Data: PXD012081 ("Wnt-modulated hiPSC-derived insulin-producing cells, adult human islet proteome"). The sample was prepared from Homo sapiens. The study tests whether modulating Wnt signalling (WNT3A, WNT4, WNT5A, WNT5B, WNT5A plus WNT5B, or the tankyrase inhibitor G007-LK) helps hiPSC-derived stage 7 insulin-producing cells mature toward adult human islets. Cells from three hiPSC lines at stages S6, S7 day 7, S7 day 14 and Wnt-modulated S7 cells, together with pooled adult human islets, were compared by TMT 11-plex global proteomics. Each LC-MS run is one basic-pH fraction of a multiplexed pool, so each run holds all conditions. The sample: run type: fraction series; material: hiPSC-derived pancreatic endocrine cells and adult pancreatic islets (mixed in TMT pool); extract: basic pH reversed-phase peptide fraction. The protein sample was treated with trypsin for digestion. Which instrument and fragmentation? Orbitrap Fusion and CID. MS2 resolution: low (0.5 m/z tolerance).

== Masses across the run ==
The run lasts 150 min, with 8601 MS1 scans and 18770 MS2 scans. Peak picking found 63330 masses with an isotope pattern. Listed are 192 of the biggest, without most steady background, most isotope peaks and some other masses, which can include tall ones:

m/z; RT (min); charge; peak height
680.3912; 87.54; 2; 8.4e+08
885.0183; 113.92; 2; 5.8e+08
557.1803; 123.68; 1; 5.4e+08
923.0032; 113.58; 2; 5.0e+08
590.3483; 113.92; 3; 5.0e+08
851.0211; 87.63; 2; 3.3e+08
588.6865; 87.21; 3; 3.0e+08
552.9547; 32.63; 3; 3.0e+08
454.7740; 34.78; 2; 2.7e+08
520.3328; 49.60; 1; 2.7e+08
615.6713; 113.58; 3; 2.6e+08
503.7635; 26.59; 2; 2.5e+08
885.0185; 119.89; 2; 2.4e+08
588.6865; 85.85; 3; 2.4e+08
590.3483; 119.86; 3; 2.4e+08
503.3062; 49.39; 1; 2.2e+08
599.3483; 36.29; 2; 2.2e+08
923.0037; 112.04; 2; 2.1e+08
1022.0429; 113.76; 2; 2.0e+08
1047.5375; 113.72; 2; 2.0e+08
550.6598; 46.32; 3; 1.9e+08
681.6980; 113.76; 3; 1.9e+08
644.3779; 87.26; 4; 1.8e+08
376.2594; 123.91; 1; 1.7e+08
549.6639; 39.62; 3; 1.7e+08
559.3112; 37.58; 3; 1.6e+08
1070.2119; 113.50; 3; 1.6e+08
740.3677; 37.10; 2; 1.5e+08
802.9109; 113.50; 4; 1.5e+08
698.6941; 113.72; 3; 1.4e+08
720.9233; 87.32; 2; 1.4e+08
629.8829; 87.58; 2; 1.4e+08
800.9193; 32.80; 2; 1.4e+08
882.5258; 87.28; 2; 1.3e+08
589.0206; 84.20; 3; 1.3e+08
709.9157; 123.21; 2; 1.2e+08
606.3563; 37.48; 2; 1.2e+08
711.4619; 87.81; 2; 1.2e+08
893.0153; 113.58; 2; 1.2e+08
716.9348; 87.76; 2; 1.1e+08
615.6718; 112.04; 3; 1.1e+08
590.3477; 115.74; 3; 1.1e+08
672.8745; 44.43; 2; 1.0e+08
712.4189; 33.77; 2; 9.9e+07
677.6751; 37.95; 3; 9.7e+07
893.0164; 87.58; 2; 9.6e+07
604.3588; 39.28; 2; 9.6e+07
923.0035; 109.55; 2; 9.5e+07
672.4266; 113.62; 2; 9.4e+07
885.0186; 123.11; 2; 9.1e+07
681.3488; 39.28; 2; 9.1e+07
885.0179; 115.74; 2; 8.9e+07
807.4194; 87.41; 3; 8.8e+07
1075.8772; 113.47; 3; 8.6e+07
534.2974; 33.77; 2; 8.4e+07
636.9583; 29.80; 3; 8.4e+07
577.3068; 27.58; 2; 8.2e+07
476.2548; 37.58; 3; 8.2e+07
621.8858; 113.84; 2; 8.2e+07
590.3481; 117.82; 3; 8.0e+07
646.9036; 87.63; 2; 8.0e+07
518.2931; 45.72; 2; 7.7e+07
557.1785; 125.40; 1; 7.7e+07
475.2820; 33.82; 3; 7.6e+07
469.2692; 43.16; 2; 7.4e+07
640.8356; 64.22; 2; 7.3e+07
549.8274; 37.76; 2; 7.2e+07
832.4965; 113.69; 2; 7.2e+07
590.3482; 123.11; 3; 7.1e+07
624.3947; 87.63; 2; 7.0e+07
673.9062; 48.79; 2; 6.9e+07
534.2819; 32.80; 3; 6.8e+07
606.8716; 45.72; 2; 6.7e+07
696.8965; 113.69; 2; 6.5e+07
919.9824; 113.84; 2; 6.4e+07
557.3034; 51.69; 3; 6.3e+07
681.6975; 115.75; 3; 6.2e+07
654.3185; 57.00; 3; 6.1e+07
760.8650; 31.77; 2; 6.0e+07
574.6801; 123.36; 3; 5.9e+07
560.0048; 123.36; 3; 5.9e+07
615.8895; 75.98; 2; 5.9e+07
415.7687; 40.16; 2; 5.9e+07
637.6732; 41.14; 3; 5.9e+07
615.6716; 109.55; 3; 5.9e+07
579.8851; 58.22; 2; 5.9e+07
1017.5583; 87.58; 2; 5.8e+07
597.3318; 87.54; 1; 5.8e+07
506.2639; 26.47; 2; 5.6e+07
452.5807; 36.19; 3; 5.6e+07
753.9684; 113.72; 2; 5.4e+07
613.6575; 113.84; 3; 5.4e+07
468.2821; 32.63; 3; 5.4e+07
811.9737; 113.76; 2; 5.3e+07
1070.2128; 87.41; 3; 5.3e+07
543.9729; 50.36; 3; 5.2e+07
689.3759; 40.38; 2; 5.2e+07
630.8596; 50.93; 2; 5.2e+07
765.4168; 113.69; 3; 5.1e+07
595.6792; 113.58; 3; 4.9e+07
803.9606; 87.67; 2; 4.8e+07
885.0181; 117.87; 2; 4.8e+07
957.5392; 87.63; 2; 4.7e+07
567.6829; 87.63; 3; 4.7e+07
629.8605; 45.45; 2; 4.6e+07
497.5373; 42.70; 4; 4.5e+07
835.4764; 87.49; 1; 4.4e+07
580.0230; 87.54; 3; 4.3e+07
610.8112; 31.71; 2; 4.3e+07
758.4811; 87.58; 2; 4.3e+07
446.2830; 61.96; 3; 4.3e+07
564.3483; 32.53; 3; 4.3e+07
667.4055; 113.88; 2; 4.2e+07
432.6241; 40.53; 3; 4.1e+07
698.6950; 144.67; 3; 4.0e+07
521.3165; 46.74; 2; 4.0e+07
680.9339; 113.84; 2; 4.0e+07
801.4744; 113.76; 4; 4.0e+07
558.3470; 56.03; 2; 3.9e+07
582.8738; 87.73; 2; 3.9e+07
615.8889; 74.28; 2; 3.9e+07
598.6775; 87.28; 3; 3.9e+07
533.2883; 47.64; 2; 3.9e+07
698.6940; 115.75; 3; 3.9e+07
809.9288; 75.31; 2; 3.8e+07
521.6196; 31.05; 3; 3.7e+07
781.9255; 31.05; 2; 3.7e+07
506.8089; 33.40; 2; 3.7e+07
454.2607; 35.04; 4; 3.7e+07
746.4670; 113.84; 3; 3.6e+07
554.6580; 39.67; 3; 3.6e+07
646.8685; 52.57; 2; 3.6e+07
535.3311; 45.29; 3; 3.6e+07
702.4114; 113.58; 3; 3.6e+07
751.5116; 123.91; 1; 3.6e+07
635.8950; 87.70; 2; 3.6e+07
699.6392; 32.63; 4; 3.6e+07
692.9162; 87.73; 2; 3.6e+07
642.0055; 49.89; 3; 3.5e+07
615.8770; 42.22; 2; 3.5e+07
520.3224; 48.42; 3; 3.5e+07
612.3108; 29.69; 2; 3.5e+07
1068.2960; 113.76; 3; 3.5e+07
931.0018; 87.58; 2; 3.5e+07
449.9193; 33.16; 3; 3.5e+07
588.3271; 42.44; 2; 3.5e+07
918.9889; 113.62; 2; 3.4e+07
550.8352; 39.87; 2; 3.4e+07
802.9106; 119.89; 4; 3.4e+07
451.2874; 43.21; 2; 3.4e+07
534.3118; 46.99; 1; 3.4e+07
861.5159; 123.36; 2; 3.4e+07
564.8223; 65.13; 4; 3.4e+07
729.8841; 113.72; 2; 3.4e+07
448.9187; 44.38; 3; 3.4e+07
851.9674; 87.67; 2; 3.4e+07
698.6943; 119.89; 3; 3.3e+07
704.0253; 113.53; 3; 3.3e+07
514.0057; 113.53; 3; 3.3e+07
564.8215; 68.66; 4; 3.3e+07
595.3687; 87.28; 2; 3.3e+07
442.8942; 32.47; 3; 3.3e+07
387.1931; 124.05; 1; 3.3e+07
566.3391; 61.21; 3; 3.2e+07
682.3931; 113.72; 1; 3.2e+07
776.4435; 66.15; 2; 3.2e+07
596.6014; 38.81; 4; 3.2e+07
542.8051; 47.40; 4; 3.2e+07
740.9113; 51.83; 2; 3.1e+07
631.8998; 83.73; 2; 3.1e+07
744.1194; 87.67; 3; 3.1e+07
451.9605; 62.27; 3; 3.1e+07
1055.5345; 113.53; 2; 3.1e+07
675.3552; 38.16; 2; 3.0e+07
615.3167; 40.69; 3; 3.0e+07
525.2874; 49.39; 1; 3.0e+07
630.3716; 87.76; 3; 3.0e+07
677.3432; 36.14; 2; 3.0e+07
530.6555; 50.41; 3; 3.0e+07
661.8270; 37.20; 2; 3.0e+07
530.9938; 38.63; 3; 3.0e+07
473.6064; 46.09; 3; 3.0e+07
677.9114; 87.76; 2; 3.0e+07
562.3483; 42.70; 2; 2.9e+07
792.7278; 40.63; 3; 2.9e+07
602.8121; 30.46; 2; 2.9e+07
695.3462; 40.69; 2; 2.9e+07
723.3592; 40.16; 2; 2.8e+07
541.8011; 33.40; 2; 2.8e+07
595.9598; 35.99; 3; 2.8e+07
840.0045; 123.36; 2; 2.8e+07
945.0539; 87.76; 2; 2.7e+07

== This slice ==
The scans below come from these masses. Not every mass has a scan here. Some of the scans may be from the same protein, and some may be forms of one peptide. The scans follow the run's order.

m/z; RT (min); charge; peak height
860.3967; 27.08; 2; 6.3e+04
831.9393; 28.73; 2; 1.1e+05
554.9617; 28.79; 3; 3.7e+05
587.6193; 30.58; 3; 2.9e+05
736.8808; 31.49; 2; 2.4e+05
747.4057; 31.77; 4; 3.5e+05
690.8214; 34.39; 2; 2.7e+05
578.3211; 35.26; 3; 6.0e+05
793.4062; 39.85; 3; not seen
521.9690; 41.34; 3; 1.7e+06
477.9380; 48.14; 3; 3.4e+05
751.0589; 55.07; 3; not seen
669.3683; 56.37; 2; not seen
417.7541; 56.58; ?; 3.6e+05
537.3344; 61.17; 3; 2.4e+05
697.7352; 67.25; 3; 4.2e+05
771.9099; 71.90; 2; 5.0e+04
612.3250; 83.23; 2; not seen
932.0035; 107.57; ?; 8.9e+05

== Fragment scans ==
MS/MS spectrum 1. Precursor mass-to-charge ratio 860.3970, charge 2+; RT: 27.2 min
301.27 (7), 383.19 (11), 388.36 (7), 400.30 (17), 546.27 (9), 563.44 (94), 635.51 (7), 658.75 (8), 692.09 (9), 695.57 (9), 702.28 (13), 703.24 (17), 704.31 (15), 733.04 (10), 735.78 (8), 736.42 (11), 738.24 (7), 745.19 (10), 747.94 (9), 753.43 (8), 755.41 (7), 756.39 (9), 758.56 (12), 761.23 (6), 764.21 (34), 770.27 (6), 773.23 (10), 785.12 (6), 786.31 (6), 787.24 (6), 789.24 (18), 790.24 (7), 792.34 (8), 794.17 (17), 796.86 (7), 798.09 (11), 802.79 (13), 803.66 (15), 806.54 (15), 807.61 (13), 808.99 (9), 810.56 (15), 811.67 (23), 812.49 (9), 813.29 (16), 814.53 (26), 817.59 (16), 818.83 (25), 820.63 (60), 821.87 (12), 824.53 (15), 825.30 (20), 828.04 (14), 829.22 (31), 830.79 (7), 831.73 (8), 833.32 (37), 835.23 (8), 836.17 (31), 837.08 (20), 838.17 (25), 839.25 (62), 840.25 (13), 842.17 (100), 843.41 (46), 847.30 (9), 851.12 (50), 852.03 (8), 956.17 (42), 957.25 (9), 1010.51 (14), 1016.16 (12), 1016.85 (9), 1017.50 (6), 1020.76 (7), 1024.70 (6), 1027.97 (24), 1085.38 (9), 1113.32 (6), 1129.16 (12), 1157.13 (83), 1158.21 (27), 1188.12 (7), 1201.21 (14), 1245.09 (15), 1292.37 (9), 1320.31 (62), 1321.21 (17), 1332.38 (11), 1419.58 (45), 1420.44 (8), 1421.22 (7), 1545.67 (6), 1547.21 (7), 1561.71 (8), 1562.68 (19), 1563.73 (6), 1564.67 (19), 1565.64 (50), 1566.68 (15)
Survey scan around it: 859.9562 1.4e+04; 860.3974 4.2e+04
Candidate peptides:
1) [+229.1629]-ASSC[+57.0215]ETYEYPQR, 99%
Peak assignments: y5 = 692.09; b5 = 764.21; y6-NH3 = 838.17; b6-H2O = 847.30; p-H2O²⁺ = 851.12; y7 = 956.17; y7 13C = 957.25; y8 = 1085.38; b8 = 1157.13; b8 13C = 1158.21; b9 = 1320.31; b9 13C = 1321.21; y10 = 1332.38; y11 = 1419.58; y11 13C = 1420.44; b11 = 1545.67

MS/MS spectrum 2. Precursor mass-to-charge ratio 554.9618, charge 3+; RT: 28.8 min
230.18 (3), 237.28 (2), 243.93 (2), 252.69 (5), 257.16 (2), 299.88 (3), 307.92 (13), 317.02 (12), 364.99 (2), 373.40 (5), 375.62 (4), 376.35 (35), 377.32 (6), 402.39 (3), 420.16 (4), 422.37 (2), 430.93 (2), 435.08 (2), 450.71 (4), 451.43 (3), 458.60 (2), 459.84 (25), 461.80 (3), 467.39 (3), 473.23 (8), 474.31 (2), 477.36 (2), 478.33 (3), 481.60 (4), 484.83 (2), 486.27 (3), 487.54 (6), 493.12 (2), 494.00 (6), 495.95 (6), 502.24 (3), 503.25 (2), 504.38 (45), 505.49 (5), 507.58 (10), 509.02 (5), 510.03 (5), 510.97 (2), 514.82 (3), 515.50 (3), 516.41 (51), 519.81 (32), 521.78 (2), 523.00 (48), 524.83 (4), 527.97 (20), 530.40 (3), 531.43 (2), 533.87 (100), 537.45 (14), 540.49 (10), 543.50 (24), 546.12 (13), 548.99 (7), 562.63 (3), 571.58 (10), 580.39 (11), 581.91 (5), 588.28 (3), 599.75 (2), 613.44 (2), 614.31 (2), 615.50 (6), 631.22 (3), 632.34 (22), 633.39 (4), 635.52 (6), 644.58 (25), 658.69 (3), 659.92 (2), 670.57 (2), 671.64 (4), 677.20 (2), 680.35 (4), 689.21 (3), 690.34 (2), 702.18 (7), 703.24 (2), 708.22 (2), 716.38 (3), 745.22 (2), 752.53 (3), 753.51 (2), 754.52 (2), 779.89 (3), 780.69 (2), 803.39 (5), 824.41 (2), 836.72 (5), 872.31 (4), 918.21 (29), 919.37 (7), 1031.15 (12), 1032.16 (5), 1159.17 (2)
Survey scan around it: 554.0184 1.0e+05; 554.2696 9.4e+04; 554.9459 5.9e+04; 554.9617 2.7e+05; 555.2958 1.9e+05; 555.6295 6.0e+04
Candidate peptides:
1) [+229.1629]-GGEDTNDLQQK[+229.1629], 99%
Peak assignments: y3²⁺ = 317.02; y1 = 376.35; y1 13C = 377.32; b7²⁺ = 459.84; b3 = 473.23; b3 13C = 474.31; y2 = 504.38; y2 13C = 505.49; b8²⁺ = 516.41; b9-H2O²⁺ = 571.58; b9²⁺ = 580.39; b4 = 588.28; y3 = 632.34; y3 13C = 633.39; b10²⁺ = 644.58; b6 = 803.39; b7 = 918.21; b7 13C = 919.37

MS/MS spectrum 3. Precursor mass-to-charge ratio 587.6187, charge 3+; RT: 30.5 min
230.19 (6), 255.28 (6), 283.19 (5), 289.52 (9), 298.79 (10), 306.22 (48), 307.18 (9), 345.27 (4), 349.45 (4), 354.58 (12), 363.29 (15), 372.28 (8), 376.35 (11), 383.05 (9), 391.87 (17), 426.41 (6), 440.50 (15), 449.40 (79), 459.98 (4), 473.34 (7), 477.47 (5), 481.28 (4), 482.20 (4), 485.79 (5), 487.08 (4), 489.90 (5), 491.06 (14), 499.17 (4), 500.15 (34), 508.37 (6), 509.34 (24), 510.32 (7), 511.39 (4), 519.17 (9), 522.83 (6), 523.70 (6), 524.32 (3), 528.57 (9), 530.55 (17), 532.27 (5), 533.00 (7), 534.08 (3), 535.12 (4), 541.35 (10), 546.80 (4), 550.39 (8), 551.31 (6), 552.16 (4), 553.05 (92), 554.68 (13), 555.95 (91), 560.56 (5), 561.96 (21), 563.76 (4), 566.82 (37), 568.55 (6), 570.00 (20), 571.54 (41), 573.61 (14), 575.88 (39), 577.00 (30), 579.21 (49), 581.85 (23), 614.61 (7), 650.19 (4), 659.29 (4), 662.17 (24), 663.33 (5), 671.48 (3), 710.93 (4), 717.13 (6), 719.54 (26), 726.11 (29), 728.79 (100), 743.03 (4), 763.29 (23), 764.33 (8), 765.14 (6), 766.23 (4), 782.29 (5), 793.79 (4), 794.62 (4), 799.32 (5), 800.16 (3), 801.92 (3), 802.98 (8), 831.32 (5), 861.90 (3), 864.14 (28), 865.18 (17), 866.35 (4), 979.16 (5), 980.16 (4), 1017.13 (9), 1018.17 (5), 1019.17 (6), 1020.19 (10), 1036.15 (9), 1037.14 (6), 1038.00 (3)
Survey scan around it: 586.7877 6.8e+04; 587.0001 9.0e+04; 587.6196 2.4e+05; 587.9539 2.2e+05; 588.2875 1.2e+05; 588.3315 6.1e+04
Candidate peptides:
1) [+229.1629]-AAHSEGN[+0.9840]TTAGLDMR, 98%
Peak assignments: b4²⁺ = 298.79; y2 = 306.22; b5²⁺ = 363.29; b2 = 372.28; b6²⁺ = 391.87; b7²⁺ = 449.40; b8²⁺ = 500.15; b3 = 509.34; b3 13C = 510.32; y10²⁺ = 519.17; b9-H2O²⁺ = 541.35; b9²⁺ = 550.39; p-H2O³⁺ = 581.85; y6 = 662.17; y6 13C = 663.33; b13²⁺ = 728.79; y7 = 763.29; b6 = 782.29

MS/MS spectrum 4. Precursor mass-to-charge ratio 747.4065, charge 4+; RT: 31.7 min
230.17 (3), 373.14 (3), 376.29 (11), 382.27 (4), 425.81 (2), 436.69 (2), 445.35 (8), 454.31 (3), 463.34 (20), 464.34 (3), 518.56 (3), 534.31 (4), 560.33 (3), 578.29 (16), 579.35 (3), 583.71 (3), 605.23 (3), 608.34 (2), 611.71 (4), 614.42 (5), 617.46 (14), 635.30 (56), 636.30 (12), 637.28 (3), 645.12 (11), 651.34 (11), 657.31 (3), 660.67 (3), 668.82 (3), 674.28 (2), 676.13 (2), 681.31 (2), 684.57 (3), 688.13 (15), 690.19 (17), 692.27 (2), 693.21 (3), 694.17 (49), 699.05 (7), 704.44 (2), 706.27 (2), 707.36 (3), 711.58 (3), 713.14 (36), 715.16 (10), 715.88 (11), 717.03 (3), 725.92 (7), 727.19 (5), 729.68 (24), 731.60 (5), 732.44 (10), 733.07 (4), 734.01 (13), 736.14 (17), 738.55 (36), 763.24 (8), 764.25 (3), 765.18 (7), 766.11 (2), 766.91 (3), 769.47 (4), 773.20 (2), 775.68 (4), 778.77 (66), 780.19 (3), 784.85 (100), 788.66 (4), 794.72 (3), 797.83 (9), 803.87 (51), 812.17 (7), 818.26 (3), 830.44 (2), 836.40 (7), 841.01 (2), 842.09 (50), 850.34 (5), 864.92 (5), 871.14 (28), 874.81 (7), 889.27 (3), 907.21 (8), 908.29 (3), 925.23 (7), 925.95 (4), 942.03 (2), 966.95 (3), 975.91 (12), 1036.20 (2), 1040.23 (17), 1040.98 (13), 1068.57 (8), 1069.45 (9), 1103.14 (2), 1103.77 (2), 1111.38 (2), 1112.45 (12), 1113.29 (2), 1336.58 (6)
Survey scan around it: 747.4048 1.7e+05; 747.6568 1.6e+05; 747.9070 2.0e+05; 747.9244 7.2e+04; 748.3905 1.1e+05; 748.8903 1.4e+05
Candidate peptides:
1) [+229.1629]-K[+229.1629]K[+229.1629]EESTAASETTEGSQGDSK[+229.1629], 99%
Peak assignments: y1 = 376.29; y2 = 463.34; y2 13C = 464.34; y3 = 578.29; y3 13C = 579.35; b11³⁺ or y4-H2O = 617.46; y4 = 635.30; y4 13C = 636.30; b12³⁺ = 651.34; b13³⁺ = 694.17; b14³⁺ = 713.14; y5 or y13²⁺ = 763.24; b16³⁺ = 784.85; b17³⁺ = 803.87; b18³⁺ = 842.09; y6 = 850.34; b19³⁺ = 871.14; b12²⁺ = 975.91; b13²⁺ = 1040.98; b14²⁺ = 1069.45; b15²⁺ = 1112.45

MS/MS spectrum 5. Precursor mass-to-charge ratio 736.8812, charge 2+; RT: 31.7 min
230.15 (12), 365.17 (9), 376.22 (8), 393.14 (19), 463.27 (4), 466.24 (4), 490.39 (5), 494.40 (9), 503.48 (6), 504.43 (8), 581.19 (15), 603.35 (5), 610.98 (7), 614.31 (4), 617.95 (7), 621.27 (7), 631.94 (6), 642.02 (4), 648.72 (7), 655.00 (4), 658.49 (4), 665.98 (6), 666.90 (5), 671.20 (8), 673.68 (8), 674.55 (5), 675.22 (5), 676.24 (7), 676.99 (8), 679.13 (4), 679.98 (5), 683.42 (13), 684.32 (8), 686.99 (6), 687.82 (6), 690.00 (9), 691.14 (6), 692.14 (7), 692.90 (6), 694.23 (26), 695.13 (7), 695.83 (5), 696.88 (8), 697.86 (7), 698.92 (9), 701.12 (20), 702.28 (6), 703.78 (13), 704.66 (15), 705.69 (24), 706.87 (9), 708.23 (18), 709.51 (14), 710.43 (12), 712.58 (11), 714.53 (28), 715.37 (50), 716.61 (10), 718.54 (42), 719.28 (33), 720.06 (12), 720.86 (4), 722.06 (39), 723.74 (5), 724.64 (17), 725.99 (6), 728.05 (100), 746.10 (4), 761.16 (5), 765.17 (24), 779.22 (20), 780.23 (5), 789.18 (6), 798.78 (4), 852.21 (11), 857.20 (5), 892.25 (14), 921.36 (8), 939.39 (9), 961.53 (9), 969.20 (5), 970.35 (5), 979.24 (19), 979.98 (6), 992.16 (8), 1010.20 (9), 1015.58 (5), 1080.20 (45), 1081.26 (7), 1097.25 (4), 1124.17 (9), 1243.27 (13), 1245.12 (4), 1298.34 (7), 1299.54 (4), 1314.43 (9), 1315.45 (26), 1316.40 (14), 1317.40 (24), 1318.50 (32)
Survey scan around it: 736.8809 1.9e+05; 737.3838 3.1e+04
Candidate peptides:
1) [+229.1629]-YTSLASSANSSR, 99%
Peak assignments: a1 = 365.17; b1 = 393.14; y4 = 463.27; a2 = 466.24; b3 = 581.19; y6 = 621.27; b4-H2O = 676.24; b4 = 694.23; b4 13C = 695.13; y7 = 708.23; p-H2O²⁺ = 728.05; y8-H2O = 761.16; b5 = 765.17; y8 = 779.22; y8 13C = 780.23; b6 = 852.21; y9 = 892.25; b7-H2O = 921.36; b7 = 939.39; y10 = 979.24; b8 = 1010.20; y11 = 1080.20; y11 13C = 1081.26

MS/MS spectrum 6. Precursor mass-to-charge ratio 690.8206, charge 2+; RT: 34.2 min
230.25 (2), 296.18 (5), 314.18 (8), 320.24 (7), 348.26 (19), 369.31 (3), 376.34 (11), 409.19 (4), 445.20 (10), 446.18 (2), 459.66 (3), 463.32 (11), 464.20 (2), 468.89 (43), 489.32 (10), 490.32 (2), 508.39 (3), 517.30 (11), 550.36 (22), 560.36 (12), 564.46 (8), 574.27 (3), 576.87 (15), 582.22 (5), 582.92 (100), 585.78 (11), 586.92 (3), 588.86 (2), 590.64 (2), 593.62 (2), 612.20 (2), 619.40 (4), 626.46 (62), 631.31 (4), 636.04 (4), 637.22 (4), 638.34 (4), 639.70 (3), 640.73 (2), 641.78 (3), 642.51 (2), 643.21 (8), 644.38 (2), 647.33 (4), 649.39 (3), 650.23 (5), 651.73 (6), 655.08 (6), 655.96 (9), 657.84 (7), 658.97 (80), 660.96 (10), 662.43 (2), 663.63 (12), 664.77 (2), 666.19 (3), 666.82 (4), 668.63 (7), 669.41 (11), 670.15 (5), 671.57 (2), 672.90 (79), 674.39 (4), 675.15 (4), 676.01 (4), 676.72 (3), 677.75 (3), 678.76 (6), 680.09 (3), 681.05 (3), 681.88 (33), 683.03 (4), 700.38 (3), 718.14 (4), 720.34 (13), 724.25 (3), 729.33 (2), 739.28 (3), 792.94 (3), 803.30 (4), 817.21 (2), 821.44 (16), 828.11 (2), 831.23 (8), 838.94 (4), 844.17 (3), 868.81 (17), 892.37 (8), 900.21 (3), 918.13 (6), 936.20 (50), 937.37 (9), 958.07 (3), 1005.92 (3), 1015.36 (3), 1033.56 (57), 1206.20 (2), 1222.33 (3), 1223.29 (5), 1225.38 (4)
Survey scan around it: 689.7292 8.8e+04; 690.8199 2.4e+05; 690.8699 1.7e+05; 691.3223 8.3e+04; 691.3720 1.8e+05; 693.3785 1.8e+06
Candidate peptides:
1) [+42.0106]-SSPMPDC[+57.0215]TSK[+229.1629], 98%
Peak assignments: b3-H2O = 296.18; b3 = 314.18; y1 = 376.34; b4 = 445.20; b4 13C = 446.18; y2 = 463.32; y2 13C = 464.20; y6²⁺ = 468.89; y3 = 564.46; y8²⁺ = 582.92; y9²⁺ = 626.46; p-H2O²⁺ = 681.88; y4 = 724.25; b7 = 817.21; y5-H2O = 821.44; y6 = 936.20; y6 13C = 937.37

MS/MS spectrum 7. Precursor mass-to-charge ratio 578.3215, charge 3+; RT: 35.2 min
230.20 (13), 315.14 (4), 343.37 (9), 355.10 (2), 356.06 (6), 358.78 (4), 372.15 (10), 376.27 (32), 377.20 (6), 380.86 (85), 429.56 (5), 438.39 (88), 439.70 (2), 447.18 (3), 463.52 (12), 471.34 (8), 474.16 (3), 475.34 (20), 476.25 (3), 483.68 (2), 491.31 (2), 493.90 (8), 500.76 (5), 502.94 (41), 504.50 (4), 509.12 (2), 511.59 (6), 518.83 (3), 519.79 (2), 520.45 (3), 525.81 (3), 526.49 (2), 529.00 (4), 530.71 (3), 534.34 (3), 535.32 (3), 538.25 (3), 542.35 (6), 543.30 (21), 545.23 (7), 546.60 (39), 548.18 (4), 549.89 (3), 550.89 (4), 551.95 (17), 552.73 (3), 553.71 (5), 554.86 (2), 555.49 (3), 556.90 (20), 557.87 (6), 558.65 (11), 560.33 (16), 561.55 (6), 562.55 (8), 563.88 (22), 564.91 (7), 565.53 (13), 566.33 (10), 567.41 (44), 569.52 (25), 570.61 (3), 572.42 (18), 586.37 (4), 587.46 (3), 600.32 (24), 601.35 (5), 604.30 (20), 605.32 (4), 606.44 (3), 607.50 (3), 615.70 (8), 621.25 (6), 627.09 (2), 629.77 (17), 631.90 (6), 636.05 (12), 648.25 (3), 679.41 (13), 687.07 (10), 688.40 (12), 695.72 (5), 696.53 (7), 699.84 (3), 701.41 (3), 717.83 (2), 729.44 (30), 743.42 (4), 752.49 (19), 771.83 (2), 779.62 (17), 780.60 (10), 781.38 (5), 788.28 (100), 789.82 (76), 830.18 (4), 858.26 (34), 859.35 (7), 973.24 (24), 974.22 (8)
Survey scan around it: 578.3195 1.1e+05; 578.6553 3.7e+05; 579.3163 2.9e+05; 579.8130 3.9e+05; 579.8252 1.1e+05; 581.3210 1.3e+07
Candidate peptides:
1) [+229.1629]-LQEEEDREVK[+229.1629], 99%
Peak assignments: b1 = 343.37; y1 = 376.27; y1 13C = 377.20; y4²⁺ = 380.86; y5²⁺ = 438.39; b2 = 471.34; y2 = 475.34; y2 13C = 476.25; y6²⁺ = 502.94; b7²⁺ = 565.53; y7²⁺ = 567.41; b3 = 600.32; b3 13C = 601.35; y3 = 604.30; y3 13C = 605.32; b8²⁺ = 629.77; b9²⁺ = 679.41; b4 = 729.44; b5 = 858.26; b5 13C = 859.35

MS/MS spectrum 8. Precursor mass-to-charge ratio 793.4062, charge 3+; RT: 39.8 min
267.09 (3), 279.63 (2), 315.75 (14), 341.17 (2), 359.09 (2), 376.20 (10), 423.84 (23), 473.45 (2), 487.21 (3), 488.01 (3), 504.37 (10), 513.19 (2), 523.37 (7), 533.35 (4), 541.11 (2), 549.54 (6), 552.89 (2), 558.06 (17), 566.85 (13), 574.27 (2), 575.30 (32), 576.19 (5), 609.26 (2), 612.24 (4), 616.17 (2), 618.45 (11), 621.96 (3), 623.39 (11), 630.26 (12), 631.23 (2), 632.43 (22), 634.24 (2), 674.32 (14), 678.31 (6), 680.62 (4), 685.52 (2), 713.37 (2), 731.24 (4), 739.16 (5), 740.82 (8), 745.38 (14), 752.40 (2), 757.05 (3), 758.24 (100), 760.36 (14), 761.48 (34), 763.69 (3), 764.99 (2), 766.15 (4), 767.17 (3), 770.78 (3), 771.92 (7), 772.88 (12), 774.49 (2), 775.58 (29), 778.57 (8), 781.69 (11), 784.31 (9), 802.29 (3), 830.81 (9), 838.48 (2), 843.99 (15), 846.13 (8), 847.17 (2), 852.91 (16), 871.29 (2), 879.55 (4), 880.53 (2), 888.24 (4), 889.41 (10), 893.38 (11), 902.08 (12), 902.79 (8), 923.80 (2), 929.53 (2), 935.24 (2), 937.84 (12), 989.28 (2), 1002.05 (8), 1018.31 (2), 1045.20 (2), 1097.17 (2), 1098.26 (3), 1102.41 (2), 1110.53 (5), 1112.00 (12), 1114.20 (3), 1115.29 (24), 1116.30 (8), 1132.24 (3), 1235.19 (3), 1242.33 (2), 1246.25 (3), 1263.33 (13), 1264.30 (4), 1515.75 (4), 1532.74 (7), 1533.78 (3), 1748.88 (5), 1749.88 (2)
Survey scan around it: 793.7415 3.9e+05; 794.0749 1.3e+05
Candidate peptides:
1) [+229.1629]-ERN[+0.9840]TDQASMPENTVAQK[+229.1629], 90%
2) [+229.1629]-ER[+0.9840]NTDQASMPENTVAQK[+229.1629], 5%
Localization is not certain.
Peak assignments for the first candidate: b3²⁺ = 315.75; b1 = 359.09; y1 = 376.20; b5²⁺ = 423.84; y2 = 504.37; b7²⁺ = 523.37; b8²⁺ = 566.85; y3 = 575.30; y3 13C = 576.19; b3-H2O = 612.24; b9-H2O²⁺ = 623.39; b3 = 630.26; b3 13C = 631.23; b9²⁺ = 632.43; y4 = 674.32; b4 = 731.24; b11²⁺ = 745.38; y5 = 775.58; b12²⁺ = 802.29; b13-H2O²⁺ = 843.99; b13²⁺ = 852.91; y6 = 889.41; b14-H2O²⁺ = 893.38; b15²⁺ = 937.84; b16²⁺ = 1002.05; y8 or b8-NH3 = 1115.29; b9 = 1263.33; b9 13C = 1264.30; y12 = 1532.74; y12 13C = 1533.78; y14 = 1748.88; y14 13C = 1749.88

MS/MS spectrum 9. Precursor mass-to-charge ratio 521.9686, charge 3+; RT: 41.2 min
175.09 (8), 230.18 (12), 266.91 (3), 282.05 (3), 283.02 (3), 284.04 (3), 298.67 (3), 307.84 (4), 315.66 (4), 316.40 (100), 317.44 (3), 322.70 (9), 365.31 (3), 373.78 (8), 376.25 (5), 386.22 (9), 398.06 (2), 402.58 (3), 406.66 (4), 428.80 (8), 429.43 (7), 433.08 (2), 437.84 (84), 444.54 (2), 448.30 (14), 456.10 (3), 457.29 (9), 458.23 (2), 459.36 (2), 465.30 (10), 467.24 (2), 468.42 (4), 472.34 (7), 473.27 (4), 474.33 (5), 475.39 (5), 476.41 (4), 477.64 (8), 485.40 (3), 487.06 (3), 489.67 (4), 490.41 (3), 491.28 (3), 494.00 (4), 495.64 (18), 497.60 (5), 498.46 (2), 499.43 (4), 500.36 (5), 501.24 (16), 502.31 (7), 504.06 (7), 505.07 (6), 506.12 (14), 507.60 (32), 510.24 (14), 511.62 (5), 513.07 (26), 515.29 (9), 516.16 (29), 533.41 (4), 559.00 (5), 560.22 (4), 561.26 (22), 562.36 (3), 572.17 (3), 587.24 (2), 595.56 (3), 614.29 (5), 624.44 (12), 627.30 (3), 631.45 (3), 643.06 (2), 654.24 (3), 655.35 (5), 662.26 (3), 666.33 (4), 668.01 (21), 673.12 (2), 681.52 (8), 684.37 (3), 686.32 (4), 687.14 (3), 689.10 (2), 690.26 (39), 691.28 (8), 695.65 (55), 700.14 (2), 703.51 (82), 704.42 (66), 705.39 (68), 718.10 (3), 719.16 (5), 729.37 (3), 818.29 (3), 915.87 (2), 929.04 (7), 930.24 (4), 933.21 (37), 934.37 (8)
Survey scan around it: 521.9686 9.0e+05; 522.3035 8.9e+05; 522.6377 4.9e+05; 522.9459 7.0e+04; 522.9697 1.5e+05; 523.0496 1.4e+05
Candidate peptides:
1) [+229.1629]-SMIEQDVK[+229.1629]R, 99%
Peak assignments: y1 = 175.09; y3²⁺ = 316.40; y5-H2O²⁺ = 428.80; y5²⁺ = 437.84; b2 = 448.30; b7-H2O²⁺ = 507.60; y2-NH3 = 515.29; p-H2O³⁺ = 516.16; b3 = 561.26; b3 13C = 562.36; y8²⁺ = 624.44; y3 = 631.45; b4 = 690.26; b4 13C = 691.28; b8²⁺ = 695.65; b5 = 818.29; b6 = 933.21; b6 13C = 934.37

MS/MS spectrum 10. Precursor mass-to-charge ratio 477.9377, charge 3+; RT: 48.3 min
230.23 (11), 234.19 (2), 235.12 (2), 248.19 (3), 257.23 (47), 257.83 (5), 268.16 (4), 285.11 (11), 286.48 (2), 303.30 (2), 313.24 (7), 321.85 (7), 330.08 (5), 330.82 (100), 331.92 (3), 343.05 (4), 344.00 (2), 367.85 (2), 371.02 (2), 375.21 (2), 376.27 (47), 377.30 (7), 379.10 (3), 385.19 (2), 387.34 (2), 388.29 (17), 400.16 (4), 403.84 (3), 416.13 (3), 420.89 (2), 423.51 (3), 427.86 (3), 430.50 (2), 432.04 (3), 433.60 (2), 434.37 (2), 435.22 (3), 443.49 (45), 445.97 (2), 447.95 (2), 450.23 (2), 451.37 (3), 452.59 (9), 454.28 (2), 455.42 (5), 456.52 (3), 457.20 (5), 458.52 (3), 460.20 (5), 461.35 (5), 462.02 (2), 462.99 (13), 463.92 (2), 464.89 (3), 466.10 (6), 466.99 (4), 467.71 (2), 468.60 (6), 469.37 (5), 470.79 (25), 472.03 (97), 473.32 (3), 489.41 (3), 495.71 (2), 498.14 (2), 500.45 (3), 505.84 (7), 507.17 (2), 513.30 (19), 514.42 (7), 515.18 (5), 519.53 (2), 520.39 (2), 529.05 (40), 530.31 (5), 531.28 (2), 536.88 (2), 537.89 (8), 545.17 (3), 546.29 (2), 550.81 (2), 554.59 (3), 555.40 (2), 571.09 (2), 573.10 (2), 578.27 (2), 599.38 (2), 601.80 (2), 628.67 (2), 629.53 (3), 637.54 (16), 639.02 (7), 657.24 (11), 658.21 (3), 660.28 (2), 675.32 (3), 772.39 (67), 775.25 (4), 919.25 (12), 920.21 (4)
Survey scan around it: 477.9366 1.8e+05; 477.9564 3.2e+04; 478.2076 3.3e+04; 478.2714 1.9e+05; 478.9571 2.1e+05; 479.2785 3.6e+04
Candidate peptides: no confident match

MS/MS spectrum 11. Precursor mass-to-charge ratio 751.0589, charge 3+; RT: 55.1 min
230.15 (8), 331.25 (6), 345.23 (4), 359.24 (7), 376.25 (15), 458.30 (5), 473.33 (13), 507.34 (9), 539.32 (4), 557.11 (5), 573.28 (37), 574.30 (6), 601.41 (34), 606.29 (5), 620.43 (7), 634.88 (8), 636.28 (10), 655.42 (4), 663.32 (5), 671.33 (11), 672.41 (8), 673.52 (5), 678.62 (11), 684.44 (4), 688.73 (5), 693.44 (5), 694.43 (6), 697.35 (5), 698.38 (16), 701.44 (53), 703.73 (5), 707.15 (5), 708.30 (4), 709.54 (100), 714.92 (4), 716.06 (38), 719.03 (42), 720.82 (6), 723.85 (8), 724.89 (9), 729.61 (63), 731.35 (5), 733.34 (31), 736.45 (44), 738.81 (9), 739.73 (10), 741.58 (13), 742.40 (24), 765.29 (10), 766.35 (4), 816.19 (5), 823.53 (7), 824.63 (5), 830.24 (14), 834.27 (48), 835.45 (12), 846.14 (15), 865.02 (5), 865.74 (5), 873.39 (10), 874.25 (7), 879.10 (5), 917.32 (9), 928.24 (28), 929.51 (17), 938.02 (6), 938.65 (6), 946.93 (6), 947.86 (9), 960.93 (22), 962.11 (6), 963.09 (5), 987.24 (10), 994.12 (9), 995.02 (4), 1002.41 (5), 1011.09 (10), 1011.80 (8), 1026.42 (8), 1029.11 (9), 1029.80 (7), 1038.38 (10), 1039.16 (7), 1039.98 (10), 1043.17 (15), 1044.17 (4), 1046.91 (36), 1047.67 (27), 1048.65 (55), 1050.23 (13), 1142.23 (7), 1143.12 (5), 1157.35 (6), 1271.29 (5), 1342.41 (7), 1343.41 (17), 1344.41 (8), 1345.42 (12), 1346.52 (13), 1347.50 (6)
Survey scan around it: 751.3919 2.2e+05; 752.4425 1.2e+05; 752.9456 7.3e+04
Candidate peptides:
1) [+229.1629]-TSSTLDSEGTFNSYRK[+229.1629], 99%
Peak assignments: y1 = 376.25; y10³⁺ = 473.33; y8²⁺ = 601.41; b11²⁺ = 678.62; y10²⁺ = 709.54; b5 = 719.03; y4-NH3 = 765.29; y4-NH3 13C = 766.35; b6-H2O = 816.19; b6 = 834.27; b6 13C = 835.45; y14²⁺ = 917.32; y15²⁺ = 960.93; y6 = 1043.17; y6 13C = 1044.17; b8 = 1050.23

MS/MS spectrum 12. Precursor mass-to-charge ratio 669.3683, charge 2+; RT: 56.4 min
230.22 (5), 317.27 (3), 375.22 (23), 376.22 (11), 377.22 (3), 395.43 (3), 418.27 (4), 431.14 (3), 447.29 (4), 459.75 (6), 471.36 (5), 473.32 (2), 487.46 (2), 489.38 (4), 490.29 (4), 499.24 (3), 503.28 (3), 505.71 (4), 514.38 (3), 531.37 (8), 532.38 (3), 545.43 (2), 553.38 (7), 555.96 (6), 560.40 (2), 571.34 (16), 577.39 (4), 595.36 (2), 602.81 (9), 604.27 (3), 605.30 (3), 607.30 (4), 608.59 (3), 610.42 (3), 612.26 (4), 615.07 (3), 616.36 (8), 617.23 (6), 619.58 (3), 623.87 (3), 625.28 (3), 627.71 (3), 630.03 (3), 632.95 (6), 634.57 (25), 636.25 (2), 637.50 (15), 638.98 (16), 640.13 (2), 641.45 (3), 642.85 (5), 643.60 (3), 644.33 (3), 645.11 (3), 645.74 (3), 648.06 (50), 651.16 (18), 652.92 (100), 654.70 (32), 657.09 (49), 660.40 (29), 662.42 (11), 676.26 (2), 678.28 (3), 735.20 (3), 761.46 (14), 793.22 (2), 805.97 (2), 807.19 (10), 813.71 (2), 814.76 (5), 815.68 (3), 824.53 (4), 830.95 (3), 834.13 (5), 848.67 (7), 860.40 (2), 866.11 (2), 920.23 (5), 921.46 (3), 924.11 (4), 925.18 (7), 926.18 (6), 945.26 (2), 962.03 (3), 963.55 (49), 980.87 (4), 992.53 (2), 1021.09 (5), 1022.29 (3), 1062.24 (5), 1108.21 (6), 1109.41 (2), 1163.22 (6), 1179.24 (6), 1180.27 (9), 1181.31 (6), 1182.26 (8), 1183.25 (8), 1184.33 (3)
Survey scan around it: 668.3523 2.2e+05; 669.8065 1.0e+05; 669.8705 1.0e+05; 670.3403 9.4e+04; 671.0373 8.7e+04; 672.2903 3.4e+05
Candidate peptides:
1) [+229.1629]-STLMVSDVTR, 99%
Peak assignments: b1 = 317.27; y3 = 375.22; b2 = 418.27; y4 = 490.29; b3 = 531.37; b3 13C = 532.38; y5 = 577.39; b4-H2O = 644.33; p-H2O²⁺ = 660.40; b4 = 662.42; b5 = 761.46; b7 = 963.55

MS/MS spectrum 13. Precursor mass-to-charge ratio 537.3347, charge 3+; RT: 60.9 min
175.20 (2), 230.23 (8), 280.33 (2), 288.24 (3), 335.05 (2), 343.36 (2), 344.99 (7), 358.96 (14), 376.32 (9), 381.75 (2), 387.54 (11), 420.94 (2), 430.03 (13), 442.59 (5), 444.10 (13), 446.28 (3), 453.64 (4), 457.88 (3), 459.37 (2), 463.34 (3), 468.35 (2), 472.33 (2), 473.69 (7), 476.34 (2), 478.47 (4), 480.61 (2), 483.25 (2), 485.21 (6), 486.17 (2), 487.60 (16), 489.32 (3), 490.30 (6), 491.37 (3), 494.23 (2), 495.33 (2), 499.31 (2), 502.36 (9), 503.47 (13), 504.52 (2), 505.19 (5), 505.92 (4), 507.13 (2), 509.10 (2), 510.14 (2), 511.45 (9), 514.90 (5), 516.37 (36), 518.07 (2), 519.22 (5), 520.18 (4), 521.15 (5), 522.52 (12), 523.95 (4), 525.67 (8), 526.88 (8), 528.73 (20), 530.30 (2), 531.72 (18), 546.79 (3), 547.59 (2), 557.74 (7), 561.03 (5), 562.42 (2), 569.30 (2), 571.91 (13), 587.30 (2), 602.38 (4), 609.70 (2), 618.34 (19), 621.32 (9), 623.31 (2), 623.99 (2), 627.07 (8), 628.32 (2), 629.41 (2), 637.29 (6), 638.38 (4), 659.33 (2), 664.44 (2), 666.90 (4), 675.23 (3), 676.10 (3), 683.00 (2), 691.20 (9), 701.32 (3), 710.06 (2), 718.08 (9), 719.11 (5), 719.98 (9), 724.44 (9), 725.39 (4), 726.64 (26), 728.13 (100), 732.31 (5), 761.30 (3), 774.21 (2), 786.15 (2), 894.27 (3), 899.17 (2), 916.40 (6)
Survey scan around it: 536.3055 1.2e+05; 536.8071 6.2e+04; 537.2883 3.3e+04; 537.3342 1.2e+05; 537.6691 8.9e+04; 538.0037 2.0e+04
Candidate peptides:
1) [+229.1629]-K[+229.1629]EGLSFNK[+229.1629], 99%
Peak assignments: b2²⁺ = 358.96; y1 = 376.32; b3²⁺ = 387.54; b4²⁺ = 444.10; b5²⁺ = 487.60; y2 = 490.30; y7-H2O²⁺ = 503.47; p-H2O³⁺ = 531.72; b1 = 587.30; b7²⁺ = 618.34; y3 = 637.29; y4 = 724.44; y4 13C = 725.39

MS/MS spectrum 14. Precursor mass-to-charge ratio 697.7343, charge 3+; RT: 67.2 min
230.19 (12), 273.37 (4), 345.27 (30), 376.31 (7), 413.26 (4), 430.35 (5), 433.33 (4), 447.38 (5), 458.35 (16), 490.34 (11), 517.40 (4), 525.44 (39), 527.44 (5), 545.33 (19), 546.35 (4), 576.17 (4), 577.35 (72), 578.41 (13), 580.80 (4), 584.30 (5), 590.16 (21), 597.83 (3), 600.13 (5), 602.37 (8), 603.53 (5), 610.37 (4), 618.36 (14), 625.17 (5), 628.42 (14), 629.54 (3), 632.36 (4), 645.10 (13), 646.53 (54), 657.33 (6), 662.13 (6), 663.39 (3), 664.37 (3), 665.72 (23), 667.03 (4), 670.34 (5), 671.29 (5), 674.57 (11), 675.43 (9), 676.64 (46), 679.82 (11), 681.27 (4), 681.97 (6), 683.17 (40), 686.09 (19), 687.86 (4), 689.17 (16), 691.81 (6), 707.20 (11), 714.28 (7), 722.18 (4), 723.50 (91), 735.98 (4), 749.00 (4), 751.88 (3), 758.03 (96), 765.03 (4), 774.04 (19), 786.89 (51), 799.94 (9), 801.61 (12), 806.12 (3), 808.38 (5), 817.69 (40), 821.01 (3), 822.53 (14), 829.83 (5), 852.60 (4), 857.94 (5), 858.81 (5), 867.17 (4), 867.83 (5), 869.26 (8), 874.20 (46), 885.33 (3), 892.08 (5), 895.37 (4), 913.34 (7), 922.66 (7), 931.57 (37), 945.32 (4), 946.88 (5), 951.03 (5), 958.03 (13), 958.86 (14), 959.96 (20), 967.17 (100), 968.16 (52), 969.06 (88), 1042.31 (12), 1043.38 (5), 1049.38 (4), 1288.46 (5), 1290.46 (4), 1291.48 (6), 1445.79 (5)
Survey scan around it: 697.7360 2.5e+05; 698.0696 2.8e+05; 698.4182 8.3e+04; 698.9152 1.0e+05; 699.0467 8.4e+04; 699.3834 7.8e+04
Candidate peptides:
1) [+229.1629]-DLSTPGLEK[+229.1629]DSGGK[+229.1629], 99%
Peak assignments: b1 = 345.27; y1 = 376.31; a2 = 430.35; y2 = 433.33; b2 = 458.35; y3 = 490.34; a3 = 517.40; y6²⁺ = 525.44; b3-H2O = 527.44; b3 = 545.33; b3 13C = 546.35; y4 = 577.35; y4 13C = 578.41; y7²⁺ = 590.16; a4 = 618.36; b4-H2O = 628.42; b4-H2O 13C = 629.54; y8²⁺ = 646.53; y10²⁺ = 723.50; b10²⁺ = 758.03; y11²⁺ = 774.04; b11²⁺ = 801.61; y12²⁺ = 817.69; y13²⁺ = 874.20

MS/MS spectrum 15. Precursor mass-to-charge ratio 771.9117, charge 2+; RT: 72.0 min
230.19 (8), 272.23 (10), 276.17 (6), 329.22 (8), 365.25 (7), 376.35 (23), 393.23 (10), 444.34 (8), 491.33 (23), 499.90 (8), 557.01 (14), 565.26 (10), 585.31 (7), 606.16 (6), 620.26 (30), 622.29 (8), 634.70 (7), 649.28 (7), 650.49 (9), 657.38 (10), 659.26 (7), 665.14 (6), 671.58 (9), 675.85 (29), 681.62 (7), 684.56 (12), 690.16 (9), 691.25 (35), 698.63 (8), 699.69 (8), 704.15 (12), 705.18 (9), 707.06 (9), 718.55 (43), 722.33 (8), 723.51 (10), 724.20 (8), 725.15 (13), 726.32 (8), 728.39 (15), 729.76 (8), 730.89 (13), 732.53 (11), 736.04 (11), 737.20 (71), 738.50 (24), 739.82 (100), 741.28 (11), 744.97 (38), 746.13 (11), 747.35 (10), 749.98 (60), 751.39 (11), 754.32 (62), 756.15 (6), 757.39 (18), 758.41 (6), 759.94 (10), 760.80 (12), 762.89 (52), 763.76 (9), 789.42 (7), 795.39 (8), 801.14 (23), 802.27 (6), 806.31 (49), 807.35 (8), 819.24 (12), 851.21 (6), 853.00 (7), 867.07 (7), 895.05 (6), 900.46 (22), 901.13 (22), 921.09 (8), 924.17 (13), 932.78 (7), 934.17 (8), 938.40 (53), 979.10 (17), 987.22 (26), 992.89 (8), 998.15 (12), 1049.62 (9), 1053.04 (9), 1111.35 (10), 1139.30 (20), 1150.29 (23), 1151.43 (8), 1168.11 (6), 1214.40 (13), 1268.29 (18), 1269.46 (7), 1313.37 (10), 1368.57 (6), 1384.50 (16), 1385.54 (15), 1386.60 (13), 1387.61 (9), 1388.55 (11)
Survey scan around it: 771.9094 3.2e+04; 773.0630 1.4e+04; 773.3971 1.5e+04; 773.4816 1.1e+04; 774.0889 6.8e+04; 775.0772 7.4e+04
Candidate peptides:
1) [+229.1629]-YTQN[+0.9840]NFITGVR, 98%
Peak assignments: a1 = 365.25; b1 = 393.23; b3 = 622.29; b4 = 737.20; p-H2O²⁺ = 762.89; y7-NH3 = 789.42; y7 = 806.31; y7 13C = 807.35; b5 = 851.21; b7 = 1111.35; y10 = 1150.29; y10 13C = 1151.43; b10 = 1368.57

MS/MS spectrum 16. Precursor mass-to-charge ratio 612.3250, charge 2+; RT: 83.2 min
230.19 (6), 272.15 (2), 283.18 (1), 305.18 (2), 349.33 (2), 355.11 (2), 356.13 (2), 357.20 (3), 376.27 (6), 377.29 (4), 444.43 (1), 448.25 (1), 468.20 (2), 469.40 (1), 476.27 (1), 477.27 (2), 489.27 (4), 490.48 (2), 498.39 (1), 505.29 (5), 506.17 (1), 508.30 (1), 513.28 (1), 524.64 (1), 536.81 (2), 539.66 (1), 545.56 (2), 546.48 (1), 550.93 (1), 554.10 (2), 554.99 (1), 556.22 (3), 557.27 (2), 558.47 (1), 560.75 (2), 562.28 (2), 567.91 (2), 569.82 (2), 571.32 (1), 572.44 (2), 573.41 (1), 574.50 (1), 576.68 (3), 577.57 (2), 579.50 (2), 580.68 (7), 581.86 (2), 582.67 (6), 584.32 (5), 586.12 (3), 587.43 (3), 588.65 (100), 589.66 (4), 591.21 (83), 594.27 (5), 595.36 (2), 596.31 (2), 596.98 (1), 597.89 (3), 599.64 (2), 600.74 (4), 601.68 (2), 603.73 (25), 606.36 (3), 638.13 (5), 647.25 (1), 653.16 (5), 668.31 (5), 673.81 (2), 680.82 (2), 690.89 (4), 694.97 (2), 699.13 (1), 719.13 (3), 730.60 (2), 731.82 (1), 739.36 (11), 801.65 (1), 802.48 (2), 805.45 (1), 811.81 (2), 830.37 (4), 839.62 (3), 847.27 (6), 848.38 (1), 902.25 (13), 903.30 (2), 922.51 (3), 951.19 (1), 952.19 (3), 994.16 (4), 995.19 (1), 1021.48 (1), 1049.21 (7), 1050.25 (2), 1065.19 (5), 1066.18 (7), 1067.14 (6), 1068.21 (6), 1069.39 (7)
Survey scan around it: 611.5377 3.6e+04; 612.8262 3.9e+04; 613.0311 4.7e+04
Candidate peptides:
1) [+229.1629]-FQYAYFR, 90%
Peak assignments: y2-NH3 = 305.18; y3-NH3 = 468.20; b2 = 505.29; b2 13C = 506.17; y4 = 556.22; b3 = 668.31; b4 = 739.36; y6-NH3 = 830.37; y6 = 847.27; y6 13C = 848.38; b5 = 902.25; b5 13C = 903.30

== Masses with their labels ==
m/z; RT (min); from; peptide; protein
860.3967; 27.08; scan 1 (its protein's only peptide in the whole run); [+229.1629]-ASSC[+57.0215]ETYEYPQR; GAB2 (rests on one peptide)
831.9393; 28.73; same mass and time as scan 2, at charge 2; [+229.1629]-GGEDTNDLQQK[+229.1629]; WIZ
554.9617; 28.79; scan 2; [+229.1629]-GGEDTNDLQQK[+229.1629]; WIZ
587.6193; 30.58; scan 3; [+229.1629]-AAHSEGN[+0.9840]TTAGLDMR; CCT2
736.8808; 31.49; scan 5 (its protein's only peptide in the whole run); [+229.1629]-YTSLASSANSSR; TDRP (rests on one peptide)
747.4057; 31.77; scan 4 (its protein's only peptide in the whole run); [+229.1629]-K[+229.1629]K[+229.1629]EESTAASETTEGSQGDSK[+229.1629]; CREBBP (rests on one peptide)
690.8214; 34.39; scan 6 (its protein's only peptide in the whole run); [+42.0106]-SSPMPDC[+57.0215]TSK[+229.1629]; IBTK (rests on one peptide)
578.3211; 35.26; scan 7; [+229.1629]-LQEEEDREVK[+229.1629]; RASSF2
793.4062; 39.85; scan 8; [+229.1629]-ERN[+0.9840]TDQASMPENTVAQK[+229.1629] (site uncertain); MYH10
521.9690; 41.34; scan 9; [+229.1629]-SMIEQDVK[+229.1629]R; TBC1D5
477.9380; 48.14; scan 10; no label; -
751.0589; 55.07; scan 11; [+229.1629]-TSSTLDSEGTFNSYRK[+229.1629]; TBC1D5
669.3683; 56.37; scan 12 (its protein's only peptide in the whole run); [+229.1629]-STLMVSDVTR; RNF213 (rests on one peptide)
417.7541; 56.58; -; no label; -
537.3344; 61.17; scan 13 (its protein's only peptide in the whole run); [+229.1629]-K[+229.1629]EGLSFNK[+229.1629]; MOXD1 (rests on one peptide)
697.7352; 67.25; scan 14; [+229.1629]-DLSTPGLEK[+229.1629]DSGGK[+229.1629]; MAP1B
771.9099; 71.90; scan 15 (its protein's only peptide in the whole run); [+229.1629]-YTQN[+0.9840]NFITGVR; SLC30A9 (rests on one peptide)
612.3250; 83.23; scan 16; [+229.1629]-FQYAYFR; MTERF4
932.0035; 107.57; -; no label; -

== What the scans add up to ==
- Scans 9 and 11: 2 peptides of TBC1 domain family member 5 (TBC1D5, Q92609). These scans cover residues 42-57 and 161-169 of its 795 residues.